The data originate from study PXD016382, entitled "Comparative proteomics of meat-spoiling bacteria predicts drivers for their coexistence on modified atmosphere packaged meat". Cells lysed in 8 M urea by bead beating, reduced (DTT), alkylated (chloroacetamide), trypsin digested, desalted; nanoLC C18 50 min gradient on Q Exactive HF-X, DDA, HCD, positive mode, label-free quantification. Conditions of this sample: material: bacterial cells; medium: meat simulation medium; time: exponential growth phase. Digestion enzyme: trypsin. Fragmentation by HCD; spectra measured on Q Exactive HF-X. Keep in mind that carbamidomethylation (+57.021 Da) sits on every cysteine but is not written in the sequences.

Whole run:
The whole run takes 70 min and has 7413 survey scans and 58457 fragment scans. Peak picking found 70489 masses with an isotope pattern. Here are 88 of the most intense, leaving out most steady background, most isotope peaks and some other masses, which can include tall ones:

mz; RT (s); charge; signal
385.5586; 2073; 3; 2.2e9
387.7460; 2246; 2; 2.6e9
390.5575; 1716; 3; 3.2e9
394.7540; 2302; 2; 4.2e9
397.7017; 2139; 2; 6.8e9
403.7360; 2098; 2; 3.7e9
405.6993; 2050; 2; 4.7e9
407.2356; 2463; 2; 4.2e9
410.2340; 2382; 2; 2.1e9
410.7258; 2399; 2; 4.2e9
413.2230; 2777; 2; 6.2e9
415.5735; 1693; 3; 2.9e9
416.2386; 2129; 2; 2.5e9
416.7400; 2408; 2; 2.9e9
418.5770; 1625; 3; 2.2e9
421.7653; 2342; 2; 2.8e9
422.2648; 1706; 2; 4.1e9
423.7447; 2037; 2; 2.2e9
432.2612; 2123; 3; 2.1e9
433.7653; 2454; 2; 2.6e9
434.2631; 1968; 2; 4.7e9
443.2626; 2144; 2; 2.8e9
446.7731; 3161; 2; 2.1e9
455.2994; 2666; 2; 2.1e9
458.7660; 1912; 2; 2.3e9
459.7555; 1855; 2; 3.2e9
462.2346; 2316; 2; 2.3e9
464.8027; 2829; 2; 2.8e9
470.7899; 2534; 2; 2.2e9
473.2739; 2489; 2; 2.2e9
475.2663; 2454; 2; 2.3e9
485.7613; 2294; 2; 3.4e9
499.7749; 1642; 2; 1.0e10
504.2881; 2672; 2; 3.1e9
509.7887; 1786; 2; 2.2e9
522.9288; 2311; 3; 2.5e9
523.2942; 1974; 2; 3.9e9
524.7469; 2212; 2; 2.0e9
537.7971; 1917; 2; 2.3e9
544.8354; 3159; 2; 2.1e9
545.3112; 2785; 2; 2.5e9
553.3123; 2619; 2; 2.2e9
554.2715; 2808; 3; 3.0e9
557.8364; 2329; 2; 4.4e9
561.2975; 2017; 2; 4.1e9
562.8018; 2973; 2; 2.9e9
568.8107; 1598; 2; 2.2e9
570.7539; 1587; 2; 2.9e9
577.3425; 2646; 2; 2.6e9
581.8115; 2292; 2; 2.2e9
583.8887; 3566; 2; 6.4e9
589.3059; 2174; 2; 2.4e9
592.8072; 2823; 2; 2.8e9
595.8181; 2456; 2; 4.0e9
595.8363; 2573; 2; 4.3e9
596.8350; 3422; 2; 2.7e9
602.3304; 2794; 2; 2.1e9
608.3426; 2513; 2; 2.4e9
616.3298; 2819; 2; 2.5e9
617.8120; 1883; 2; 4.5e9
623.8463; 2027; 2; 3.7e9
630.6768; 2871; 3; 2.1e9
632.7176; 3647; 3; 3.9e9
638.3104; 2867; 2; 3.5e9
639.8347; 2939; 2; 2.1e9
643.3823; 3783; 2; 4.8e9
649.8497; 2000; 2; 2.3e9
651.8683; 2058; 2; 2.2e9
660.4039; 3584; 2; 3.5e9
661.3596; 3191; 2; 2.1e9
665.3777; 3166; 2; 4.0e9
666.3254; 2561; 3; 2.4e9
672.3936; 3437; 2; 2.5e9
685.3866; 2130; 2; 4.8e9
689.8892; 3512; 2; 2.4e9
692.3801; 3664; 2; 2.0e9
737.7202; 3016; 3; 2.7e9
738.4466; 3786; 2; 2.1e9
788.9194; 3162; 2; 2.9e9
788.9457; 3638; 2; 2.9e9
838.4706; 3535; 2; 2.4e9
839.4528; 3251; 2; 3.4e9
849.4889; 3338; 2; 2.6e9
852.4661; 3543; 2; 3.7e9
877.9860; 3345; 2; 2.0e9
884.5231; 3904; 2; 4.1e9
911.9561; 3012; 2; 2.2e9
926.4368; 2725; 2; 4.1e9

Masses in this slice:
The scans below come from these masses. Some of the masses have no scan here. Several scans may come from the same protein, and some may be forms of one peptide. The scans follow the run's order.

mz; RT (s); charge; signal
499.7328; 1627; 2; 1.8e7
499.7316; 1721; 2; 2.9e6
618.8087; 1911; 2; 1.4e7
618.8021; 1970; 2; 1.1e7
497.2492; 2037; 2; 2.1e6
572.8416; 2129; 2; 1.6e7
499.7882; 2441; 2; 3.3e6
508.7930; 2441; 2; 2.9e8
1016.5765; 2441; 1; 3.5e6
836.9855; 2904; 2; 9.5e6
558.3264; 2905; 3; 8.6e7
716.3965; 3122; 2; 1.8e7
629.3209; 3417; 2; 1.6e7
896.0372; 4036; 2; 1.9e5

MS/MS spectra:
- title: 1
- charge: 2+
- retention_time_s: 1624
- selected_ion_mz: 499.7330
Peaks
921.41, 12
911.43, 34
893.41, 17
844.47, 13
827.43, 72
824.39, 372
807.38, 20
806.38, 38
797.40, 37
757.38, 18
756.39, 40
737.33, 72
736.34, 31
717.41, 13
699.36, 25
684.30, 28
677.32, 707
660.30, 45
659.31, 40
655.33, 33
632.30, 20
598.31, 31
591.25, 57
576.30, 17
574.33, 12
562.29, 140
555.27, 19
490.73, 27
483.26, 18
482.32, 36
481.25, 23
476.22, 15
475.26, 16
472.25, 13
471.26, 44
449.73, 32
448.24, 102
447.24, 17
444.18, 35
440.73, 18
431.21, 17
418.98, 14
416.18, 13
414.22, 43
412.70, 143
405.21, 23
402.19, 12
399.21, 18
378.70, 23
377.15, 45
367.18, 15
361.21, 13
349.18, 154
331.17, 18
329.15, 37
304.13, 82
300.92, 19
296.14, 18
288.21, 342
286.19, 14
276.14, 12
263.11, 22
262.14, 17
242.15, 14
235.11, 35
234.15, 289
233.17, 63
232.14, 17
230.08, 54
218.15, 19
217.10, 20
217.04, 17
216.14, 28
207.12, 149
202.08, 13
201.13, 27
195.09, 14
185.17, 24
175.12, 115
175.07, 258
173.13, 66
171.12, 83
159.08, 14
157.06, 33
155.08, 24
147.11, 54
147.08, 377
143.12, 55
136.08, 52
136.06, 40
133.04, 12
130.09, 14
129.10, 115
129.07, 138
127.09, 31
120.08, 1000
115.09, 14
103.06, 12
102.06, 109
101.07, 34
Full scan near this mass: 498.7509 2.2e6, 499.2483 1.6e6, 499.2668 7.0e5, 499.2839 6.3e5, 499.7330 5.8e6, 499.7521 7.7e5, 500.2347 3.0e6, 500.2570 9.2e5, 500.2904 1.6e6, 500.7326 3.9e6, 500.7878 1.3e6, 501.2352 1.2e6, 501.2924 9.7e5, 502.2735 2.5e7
Best hit: SSFN(+0.98)NVDSK (98%)
Peaks accounted for:
| m/z | ion |
|---|---|
| 120.08 | F immonium |
| 129.10 | y1-18 |
| 130.09 | y1-17 |
| 147.08 | a2 |
| 147.11 | y1 |
| 157.06 | b2-18 |
| 175.07 | b2 |
| 202.08 | N(+0.98)N-28 internal |
| 207.12 | SF-28 internal |
| 216.14 | y2-18 |
| 217.10 | SF-18 internal |
| 230.08 | N(+0.98)N internal |
| 234.15 | y2 |
| 235.11 | SF internal |
| 263.11 | FN(+0.98) internal |
| 304.13 | b3-18 |
| 329.15 | N(+0.98)NV internal |
| 331.17 | y3-18 |
| 349.18 | y3 |
| 377.15 | FN(+0.98)N internal |
| 412.70 | y7^2 |
| 416.18 | NVDS internal |
| 444.18 | N(+0.98)NVD internal |
| 448.24 | y4 |
| 476.22 | FN(+0.98)NV internal |
| 490.73 | p-18^2 |
| 562.29 | y5 |
| 659.31 | y6-18 |
| 660.30 | y6-17 |
| 677.32 | y6 |
| 806.38 | y7-18 |
| 824.39 | y7 |
| 893.41 | y8-18 |
| 911.43 | y8 |

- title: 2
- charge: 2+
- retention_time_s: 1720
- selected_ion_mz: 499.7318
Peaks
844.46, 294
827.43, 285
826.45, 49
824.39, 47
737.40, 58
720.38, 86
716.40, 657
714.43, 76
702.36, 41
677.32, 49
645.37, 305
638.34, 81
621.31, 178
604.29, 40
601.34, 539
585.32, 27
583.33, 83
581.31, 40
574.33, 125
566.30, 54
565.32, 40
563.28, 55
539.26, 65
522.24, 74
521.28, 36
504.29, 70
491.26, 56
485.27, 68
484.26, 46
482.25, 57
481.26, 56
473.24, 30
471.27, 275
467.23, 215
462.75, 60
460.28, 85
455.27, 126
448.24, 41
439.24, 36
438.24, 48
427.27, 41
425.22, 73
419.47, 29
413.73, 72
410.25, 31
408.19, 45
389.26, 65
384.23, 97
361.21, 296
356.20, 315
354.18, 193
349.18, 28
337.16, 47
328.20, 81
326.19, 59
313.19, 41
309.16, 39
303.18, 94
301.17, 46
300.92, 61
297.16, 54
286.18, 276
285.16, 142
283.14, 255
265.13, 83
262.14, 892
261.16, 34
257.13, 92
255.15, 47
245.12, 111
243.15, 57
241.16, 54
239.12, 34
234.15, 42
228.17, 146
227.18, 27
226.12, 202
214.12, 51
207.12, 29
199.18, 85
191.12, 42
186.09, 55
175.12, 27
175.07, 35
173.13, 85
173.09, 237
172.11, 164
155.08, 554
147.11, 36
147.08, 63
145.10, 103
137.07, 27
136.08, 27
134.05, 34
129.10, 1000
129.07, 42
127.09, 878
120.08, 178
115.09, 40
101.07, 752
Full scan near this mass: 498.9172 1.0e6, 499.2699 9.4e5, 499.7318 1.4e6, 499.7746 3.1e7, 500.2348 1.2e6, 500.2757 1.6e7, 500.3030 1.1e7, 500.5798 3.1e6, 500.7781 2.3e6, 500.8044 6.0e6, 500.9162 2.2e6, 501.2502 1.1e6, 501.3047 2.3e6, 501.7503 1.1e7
The same precursor as scan 1, but 2 min later. A modification may sit on another residue here, which would move the fragments between the two sites. Shared peaks include scan 1's b2, y1, y2, y3, y4, y6 and y7.
Best hit: SSFNN(+0.98)VDSK (85%)
Peaks accounted for:
| m/z | ion |
|---|---|
| 120.08 | F immonium |
| 129.10 | y1-18 |
| 147.08 | a2 |
| 147.11 | y1 |
| 175.07 | b2 |
| 234.15 | y2 |
| 349.18 | y3 |
| 448.24 | y4 |
| 563.28 | y5 |
| 677.32 | y6 |
| 824.39 | y7 |

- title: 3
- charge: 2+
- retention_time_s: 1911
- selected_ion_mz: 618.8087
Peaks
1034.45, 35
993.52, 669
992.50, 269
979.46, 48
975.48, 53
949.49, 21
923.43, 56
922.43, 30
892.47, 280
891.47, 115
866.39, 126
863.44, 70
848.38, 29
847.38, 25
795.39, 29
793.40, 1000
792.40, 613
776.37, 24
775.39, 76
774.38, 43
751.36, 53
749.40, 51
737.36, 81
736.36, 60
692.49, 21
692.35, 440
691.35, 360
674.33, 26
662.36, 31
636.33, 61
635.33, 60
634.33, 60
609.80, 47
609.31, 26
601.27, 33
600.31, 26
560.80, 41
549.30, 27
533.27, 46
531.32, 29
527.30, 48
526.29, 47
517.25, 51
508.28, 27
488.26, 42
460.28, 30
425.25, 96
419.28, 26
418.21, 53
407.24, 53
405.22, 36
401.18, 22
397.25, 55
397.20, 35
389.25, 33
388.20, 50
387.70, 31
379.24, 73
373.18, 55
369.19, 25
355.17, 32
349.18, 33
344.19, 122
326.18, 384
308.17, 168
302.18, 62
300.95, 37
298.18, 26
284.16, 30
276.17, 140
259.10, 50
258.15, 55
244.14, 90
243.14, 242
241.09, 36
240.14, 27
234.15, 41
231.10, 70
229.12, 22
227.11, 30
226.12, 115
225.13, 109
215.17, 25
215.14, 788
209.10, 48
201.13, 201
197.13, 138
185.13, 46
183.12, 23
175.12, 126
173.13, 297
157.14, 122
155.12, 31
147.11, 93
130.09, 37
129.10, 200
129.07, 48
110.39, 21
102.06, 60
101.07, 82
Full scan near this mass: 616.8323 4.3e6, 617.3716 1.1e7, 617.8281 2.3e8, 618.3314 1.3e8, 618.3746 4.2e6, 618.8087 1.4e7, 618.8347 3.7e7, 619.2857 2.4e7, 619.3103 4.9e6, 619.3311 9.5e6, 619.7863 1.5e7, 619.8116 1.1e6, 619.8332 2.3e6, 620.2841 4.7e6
Best hit: DKENSMAALEK at M+1 (90%)
Peaks accounted for:
| m/z | ion |
|---|---|
| 102.06 | E immonium |
| 129.10 | y1-18 |
| 130.09 | y1-17 |
| 147.11 | y1 |
| 226.12 | b2-18 |
| 227.11 | b2-17 |
| 258.15 | y2-18 |
| 355.17 | b3-18 |
| 373.18 | b3 |
| 389.25 | y3 |
| 460.28 | y4 |
| 531.32 | y5 |
| 560.80 | y10^2 |
| 609.80 | p-17^2 |
| 662.36 | y6 |
| 749.40 | y7 |
| 847.38 | b8 |
| 848.38 | b8 iso1 |
| 863.44 | y8 |

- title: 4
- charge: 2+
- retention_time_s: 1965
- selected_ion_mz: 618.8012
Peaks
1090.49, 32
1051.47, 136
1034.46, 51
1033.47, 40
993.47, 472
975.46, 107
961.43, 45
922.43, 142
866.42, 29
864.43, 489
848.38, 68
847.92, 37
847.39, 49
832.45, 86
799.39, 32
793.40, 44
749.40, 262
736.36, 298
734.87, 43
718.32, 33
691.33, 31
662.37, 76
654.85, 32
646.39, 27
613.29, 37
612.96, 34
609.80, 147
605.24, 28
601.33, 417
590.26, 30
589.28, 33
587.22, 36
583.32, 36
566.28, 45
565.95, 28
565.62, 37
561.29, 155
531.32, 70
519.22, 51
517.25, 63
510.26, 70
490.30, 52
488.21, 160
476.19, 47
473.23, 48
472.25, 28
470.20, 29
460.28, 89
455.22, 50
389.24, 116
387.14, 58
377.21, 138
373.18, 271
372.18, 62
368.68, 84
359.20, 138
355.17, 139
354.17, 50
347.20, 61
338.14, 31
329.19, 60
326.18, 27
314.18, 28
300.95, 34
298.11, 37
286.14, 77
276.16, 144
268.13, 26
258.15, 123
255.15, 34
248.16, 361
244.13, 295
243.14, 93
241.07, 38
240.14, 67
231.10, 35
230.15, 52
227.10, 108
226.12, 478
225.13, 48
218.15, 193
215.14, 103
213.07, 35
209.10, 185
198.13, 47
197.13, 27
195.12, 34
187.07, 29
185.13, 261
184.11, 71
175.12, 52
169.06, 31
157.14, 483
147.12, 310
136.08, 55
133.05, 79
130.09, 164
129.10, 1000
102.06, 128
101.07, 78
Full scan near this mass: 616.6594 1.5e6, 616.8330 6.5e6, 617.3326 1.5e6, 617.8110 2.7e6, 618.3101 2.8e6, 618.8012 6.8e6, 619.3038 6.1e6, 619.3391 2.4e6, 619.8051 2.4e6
Best hit: DKEN(+0.98)SMAALEK (99%)
Peaks accounted for:
| m/z | ion |
|---|---|
| 102.06 | E immonium |
| 129.10 | y1-18 |
| 130.09 | y1-17 |
| 147.12 | y1 |
| 226.12 | b2-18 |
| 227.10 | b2-17 |
| 244.13 | b2 |
| 258.15 | y2-18 |
| 276.16 | y2 |
| 314.18 | ALE internal |
| 355.17 | b3-18 |
| 373.18 | b3 |
| 389.24 | y3 |
| 460.28 | y4 |
| 470.20 | b4-18 |
| 488.21 | b4 |
| 531.32 | y5 |
| 561.29 | y10^2 |
| 609.80 | p-18^2 |
| 662.37 | y6 |
| 749.40 | y7 |
| 864.43 | y8 |
| 975.46 | y9-18 |
| 993.47 | y9 |
| 1090.49 | b10 |

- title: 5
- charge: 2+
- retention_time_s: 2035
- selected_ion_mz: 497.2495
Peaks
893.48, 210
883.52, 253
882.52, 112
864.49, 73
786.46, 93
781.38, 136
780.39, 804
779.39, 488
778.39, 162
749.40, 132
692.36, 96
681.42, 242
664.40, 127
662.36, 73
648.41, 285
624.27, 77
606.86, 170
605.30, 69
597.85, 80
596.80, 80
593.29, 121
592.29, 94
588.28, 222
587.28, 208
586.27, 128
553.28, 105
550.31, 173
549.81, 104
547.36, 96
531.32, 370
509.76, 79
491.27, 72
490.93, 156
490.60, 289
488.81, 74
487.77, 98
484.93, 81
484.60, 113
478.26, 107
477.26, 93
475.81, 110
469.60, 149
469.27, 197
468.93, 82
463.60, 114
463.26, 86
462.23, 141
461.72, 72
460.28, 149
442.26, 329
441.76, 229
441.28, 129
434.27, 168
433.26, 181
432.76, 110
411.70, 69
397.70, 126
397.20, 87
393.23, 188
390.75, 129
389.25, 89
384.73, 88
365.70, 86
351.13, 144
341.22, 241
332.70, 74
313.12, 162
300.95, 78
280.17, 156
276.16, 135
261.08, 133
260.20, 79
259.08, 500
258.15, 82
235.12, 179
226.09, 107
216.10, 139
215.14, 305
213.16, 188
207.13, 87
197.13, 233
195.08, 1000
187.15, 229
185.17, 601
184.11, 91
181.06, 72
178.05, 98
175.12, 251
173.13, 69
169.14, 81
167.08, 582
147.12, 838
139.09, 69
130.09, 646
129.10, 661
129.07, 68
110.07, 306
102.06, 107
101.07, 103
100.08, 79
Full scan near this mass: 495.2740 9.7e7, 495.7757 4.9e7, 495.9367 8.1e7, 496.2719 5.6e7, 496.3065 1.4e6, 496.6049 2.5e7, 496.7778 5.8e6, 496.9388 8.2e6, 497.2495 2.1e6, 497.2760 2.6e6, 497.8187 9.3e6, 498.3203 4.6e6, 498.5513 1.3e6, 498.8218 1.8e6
Best hit: ENSMAALEK at M+1 (99%)
Peaks accounted for:
| m/z | ion |
|---|---|
| 102.06 | a1 |
| 129.10 | y1-18 |
| 130.09 | y1-17 |
| 147.12 | y1 |
| 216.10 | a2 |
| 226.09 | b2-18 |
| 258.15 | y2-18 |
| 276.16 | y2 |
| 313.12 | b3-18 |
| 389.25 | y3 |
| 460.28 | y4 |
| 531.32 | y5 |
| 662.36 | y6 |
| 749.40 | y7 |

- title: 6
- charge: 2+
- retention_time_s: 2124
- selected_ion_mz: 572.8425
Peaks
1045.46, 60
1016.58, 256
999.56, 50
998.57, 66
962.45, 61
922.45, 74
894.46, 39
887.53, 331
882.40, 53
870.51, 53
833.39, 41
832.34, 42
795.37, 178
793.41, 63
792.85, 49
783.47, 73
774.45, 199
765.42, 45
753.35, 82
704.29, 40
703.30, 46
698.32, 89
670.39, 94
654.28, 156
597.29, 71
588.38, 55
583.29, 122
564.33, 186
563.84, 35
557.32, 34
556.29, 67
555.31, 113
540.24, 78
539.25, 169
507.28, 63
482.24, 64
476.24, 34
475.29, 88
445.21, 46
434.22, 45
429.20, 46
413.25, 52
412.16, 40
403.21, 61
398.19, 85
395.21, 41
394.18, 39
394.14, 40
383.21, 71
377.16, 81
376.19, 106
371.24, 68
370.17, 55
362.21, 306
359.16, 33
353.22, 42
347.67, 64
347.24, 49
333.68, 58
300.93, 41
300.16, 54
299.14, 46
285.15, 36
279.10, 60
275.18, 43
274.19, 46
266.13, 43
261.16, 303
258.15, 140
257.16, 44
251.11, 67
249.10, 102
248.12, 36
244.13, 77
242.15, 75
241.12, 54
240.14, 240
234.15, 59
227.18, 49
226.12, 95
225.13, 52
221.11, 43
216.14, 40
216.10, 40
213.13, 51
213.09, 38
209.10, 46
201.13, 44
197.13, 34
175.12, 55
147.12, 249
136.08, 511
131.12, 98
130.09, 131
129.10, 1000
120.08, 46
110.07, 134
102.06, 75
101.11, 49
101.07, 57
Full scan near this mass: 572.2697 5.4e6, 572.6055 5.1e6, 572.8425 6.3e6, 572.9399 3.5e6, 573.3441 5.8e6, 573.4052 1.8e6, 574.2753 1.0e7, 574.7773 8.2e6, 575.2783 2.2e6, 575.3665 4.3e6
Best hit: KELGEIISQK (99%)
Peaks accounted for:
| m/z | ion |
|---|---|
| 101.07 | Q immonium |
| 101.11 | a1 |
| 102.06 | E immonium |
| 129.10 | y1-18 |
| 130.09 | y1-17 |
| 147.12 | y1 |
| 240.14 | b2-18 |
| 241.12 | b2-17 |
| 257.16 | y2-18 |
| 258.15 | b2 |
| 275.18 | y2 |
| 300.16 | ELG internal |
| 353.22 | b3-18 |
| 362.21 | y3 |
| 371.24 | b3 |
| 413.25 | LGEI internal |
| 429.20 | ELGE internal |
| 475.29 | y4 |
| 563.84 | p-18^2 |
| 564.33 | p-17^2 |
| 588.38 | y5 |
| 670.39 | b6 |
| 774.45 | y7 |
| 783.47 | b7 |
| 870.51 | b8 |
| 887.53 | y8 |
| 998.57 | b9 |
| 999.56 | y9-17 |
| 1016.58 | y9 |
Likely interfering peptide: IQQHYYEVDYDNK [z=3] - b2 242.15, y2 261.16, y3 376.19, y4 539.25, y5 654.28, y6 753.35, y7 882.40, b7 962.45, y8 1045.46

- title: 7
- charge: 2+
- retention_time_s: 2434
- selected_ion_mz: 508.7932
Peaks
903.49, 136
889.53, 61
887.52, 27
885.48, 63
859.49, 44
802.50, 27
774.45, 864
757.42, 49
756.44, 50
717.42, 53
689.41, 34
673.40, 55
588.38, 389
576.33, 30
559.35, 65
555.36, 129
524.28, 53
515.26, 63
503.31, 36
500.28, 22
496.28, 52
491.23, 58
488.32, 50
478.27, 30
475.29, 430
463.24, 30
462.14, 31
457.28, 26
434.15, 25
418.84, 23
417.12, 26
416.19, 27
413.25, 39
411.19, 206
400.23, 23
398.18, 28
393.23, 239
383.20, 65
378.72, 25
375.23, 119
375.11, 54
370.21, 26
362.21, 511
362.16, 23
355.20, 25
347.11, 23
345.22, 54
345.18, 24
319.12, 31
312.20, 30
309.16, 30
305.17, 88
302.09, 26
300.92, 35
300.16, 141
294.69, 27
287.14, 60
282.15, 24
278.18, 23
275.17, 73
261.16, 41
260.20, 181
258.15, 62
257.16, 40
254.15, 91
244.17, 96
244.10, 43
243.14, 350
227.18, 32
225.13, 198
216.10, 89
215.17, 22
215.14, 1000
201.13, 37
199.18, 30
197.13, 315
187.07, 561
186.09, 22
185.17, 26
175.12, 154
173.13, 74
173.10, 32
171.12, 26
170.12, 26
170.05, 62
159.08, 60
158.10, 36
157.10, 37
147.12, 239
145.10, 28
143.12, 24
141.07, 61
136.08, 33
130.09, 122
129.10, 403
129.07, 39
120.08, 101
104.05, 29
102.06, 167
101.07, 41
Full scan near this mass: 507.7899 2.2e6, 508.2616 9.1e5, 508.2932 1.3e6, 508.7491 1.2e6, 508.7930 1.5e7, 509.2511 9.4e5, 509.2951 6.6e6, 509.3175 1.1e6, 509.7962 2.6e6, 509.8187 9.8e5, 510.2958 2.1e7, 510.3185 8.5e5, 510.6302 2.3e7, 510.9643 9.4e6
Relative to scan 6, the neutral mass is about 128.10 Da lighter. Shared peaks include that scan's y1, y2, y3, y4, y5 and y7. Shifted by that mass: that scan's b3 to 243.14 (b2 here).
Best hit: ELGEIISQK (99%)
Peaks accounted for:
| m/z | ion |
|---|---|
| 101.07 | Q immonium |
| 102.06 | a1 |
| 129.10 | y1-18 |
| 130.09 | y1-17 |
| 143.12 | LG-28 internal |
| 147.12 | y1 |
| 159.08 | GE-28 internal |
| 171.12 | LG internal |
| 173.13 | IS-28 internal |
| 187.07 | GE internal |
| 199.18 | II-28 internal |
| 201.13 | IS internal |
| 215.14 | a2 |
| 216.10 | SQ internal |
| 225.13 | b2-18 |
| 227.18 | II internal |
| 243.14 | b2 |
| 257.16 | y2-18 |
| 258.15 | y2-17 |
| 275.17 | y2 |
| 282.15 | b3-18 |
| 294.69 | y5^2 |
| 300.16 | b3 |
| 345.18 | y3-17 |
| 362.21 | y3 |
| 378.72 | y7-18^2 |
| 411.19 | b4-18 |
| 413.25 | LGEI internal |
| 457.28 | y4-18 |
| 475.29 | y4 |
| 500.28 | p-17^2 |
| 524.28 | b5-18 |
| 588.38 | y5 |
| 717.42 | y6 |
| 756.44 | y7-18 |
| 757.42 | y7-17 |
| 774.45 | y7 |
Likely interfering peptide: KSLLLAMNK [z=2] - y2 261.16, y4 463.24, y5 576.33, y6 689.41, y7 802.50, y8 889.53

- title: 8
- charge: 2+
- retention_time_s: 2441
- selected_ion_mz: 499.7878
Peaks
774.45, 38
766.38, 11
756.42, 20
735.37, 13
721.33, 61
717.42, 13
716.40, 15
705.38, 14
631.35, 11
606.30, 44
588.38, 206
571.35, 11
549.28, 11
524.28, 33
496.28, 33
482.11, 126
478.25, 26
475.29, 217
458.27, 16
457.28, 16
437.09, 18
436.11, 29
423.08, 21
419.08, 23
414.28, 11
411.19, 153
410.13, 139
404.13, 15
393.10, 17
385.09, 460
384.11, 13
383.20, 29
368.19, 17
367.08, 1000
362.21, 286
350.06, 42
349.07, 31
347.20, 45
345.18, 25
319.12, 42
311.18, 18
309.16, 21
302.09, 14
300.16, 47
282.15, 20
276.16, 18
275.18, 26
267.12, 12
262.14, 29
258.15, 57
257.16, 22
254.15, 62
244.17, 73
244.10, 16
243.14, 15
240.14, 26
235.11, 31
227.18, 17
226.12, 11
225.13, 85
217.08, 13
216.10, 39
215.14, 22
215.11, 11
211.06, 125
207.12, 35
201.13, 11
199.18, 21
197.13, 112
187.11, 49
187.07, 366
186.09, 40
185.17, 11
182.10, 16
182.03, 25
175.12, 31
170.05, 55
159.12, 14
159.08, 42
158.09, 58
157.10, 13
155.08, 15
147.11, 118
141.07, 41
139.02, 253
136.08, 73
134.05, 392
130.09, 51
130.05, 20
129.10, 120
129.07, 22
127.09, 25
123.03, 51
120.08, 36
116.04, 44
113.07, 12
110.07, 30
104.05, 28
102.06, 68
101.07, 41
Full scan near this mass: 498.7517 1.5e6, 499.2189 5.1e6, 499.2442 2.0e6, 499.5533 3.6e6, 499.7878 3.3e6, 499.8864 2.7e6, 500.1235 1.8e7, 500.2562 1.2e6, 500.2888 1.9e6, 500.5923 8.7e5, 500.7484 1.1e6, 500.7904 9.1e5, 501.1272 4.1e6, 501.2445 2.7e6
Against scan 7, the neutral mass is about 18.01 Da lighter. Recurring here: that scan's y1, y2, y3, y4, y5, y6 and y7. Moved by the same mass: scan 7's b2 to 225.13, b3 to 282.15.
Best hit: E(-18.01)LGEIISQK (70%); else ELGE(-18.01)IISQK (15%)
Peaks accounted for under the best match:
| m/z | ion |
|---|---|
| 101.07 | Q immonium |
| 102.06 | E immonium |
| 129.10 | y1-18 |
| 130.09 | y1-17 |
| 147.11 | y1 |
| 197.13 | a2 |
| 207.12 | b2-18 |
| 225.13 | b2 |
| 254.15 | a3 |
| 257.16 | y2-18 |
| 258.15 | y2-17 |
| 275.18 | y2 |
| 282.15 | b3 |
| 300.16 | LGE internal |
| 345.18 | y3-17 |
| 362.21 | y3 |
| 383.20 | a4 |
| 411.19 | b4 |
| 457.28 | y4-18 |
| 458.27 | y4-17 |
| 475.29 | y4 |
| 496.28 | a5 |
| 524.28 | b5 |
| 571.35 | y5-17 |
| 588.38 | y5 |
| 717.42 | y6 |
| 774.45 | y7 |

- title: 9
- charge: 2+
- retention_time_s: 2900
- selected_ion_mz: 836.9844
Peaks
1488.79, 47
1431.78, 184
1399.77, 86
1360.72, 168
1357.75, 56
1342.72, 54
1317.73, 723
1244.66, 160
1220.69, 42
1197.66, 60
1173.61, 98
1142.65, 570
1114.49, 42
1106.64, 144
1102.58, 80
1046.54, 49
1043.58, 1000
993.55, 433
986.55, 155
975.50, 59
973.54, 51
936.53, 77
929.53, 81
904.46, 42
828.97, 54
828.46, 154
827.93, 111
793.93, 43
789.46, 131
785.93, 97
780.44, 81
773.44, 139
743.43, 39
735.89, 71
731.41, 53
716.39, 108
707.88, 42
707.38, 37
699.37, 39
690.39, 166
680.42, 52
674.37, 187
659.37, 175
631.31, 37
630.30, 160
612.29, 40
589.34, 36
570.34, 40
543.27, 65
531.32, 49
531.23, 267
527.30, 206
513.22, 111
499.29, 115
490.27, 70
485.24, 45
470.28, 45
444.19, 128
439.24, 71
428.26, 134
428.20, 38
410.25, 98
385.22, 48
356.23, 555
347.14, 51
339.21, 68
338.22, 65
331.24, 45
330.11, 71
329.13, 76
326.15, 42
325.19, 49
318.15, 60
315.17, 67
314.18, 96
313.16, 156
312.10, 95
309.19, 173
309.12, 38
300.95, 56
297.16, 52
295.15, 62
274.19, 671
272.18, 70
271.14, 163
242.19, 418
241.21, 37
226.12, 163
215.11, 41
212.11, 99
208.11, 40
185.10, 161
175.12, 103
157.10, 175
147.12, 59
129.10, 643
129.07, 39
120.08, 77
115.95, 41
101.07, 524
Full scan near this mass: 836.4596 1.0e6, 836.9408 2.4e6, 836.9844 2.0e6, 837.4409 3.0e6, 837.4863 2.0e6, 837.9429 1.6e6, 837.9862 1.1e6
Best hit: LKNPNLGFVTVTDVR (99%)
Peaks accounted for:
| m/z | ion |
|---|---|
| 120.08 | F immonium |
| 175.12 | y1 |
| 242.19 | b2 |
| 274.19 | y2 |
| 325.19 | PNL internal |
| 326.15 | NPN internal |
| 338.22 | b3-18 |
| 339.21 | b3-17 |
| 356.23 | b3 |
| 439.24 | NPNL internal |
| 490.27 | y4 |
| 589.34 | y5 |
| 659.37 | y12^2 |
| 680.42 | b6 |
| 690.39 | y6 |
| 707.88 | y13-17^2 |
| 716.39 | y13^2 |
| 780.44 | y14^2 |
| 789.46 | y7 |
| 936.53 | y8 |
| 993.55 | y9 |
| 1106.64 | y10 |
| 1220.69 | y11 |
| 1317.73 | y12 |
| 1399.77 | b13 |
| 1431.78 | y13 |

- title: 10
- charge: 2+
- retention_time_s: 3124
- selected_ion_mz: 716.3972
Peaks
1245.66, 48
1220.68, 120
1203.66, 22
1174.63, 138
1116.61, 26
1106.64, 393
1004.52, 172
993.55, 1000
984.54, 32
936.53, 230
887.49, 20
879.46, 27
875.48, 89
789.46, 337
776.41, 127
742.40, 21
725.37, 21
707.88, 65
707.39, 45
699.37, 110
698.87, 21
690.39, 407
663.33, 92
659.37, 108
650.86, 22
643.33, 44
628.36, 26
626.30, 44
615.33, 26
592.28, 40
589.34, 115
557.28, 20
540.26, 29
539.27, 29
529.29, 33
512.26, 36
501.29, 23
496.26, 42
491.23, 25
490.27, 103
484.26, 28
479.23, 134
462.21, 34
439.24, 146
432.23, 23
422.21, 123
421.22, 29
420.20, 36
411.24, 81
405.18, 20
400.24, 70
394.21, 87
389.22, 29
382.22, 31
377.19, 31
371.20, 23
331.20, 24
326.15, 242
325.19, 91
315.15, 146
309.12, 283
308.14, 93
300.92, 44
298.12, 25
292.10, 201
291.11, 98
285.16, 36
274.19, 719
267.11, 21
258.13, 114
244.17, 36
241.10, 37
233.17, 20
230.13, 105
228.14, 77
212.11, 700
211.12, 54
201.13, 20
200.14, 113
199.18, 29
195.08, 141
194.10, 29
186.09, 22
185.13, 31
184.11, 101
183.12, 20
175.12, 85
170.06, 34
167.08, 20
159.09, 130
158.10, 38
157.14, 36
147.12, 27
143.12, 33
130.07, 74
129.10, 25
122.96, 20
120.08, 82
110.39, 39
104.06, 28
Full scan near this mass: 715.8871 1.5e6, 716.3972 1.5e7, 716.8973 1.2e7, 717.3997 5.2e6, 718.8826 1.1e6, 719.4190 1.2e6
Relative to scan 9, this peptide measures about 241.17 Da lighter. Recurring here: scan 9's y5, y6, y7, y8, y9, y10, y11 and y12^2. Moved by the same mass: scan 9's b6 to 439.24 (b4 here).
Best hit: NPNLGFVTVTDVR (99%)
Peaks accounted for:
| m/z | ion |
|---|---|
| 120.08 | F immonium |
| 175.12 | y1 |
| 183.12 | VT-18 internal |
| 184.11 | a2 |
| 194.10 | b2-18 |
| 195.08 | b2-17 |
| 200.14 | NL-28 internal |
| 201.13 | VT internal |
| 212.11 | b2 |
| 228.14 | NL internal |
| 274.19 | y2 |
| 285.16 | NLG internal |
| 308.14 | b3-18 |
| 309.12 | b3-17 |
| 325.19 | PNL internal |
| 326.15 | b3 |
| 382.22 | PNLG internal |
| 389.22 | y3 |
| 411.24 | a4 |
| 421.22 | b4-18 |
| 422.21 | b4-17 |
| 432.23 | NLGF internal |
| 439.24 | b4 |
| 479.23 | b5-17 |
| 490.27 | y4 |
| 496.26 | b5 |
| 529.29 | PNLGF internal |
| 589.34 | y5 |
| 626.30 | b6-17 |
| 628.36 | PNLGFV internal |
| 643.33 | b6 |
| 650.86 | y12-17^2 |
| 659.37 | y12^2 |
| 690.39 | y6 |
| 707.39 | p-18^2 |
| 707.88 | p-17^2 |
| 725.37 | b7-17 |
| 742.40 | b7 |
| 789.46 | y7 |
| 936.53 | y8 |
| 993.55 | y9 |
| 1106.64 | y10 |
| 1203.66 | y11-17 |
| 1220.68 | y11 |
Likely interfering peptide: WAGIEVIATCSPK [z=2] - y1 147.12, y2 244.17, b2 258.13, b3 315.15, y3 331.20, y4 491.23, b5 557.28, y6 663.33, y7 776.41, y8 875.48, y9 1004.52, y11 1174.63

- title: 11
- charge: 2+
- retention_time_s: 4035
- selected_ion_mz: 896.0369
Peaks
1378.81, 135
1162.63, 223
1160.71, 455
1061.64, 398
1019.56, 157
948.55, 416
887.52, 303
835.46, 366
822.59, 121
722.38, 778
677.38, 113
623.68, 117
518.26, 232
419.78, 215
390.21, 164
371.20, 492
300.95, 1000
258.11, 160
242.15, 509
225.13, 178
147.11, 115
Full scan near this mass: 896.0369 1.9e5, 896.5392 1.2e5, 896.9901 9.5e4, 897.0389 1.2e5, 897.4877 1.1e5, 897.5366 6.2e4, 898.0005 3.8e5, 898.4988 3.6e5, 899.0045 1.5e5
Best hit: LQEFIVILLPYESVK (99%)
Peaks accounted for:
| m/z | ion |
|---|---|
| 147.11 | y1 |
| 225.13 | b2-17 |
| 242.15 | b2 |
| 258.11 | QE internal |
| 371.20 | b3 |
| 518.26 | b4 |
| 722.38 | y6 |
| 835.46 | y7 |
| 887.52 | p-17^2 |
| 948.55 | y8 |
| 1061.64 | y9 |
| 1160.71 | y10 |

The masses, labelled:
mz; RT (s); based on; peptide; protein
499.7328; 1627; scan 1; SSFN(+0.98)NVDSK; pgi
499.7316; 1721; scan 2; SSFNN(+0.98)VDSK; pgi
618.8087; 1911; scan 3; DKENSMAALEK at M+1; rbfA
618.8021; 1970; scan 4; DKEN(+0.98)SMAALEK; rbfA
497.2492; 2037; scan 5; ENSMAALEK at M+1; rbfA
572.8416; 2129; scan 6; KELGEIISQK; rbfA
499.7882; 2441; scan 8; E(-18.01)LGEIISQK (site uncertain); rbfA
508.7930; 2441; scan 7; ELGEIISQK; rbfA
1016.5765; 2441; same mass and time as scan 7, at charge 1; ELGEIISQK; rbfA
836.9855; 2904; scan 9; LKNPNLGFVTVTDVR; rbfA
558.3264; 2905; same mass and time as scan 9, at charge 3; LKNPNLGFVTVTDVR; rbfA
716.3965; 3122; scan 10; NPNLGFVTVTDVR; rbfA
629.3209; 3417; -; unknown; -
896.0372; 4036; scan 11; LQEFIVILLPYESVK; Esterase (A0A2X0QRI7)

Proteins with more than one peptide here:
- Scans 3, 4, 5, 6, 7, 8, 9 and 10: 6 peptides of Ribosome-binding factor A (rbfA, A0A1D2K5S2). These scans cover residues 15-39 and 59-69 of its 115 residues.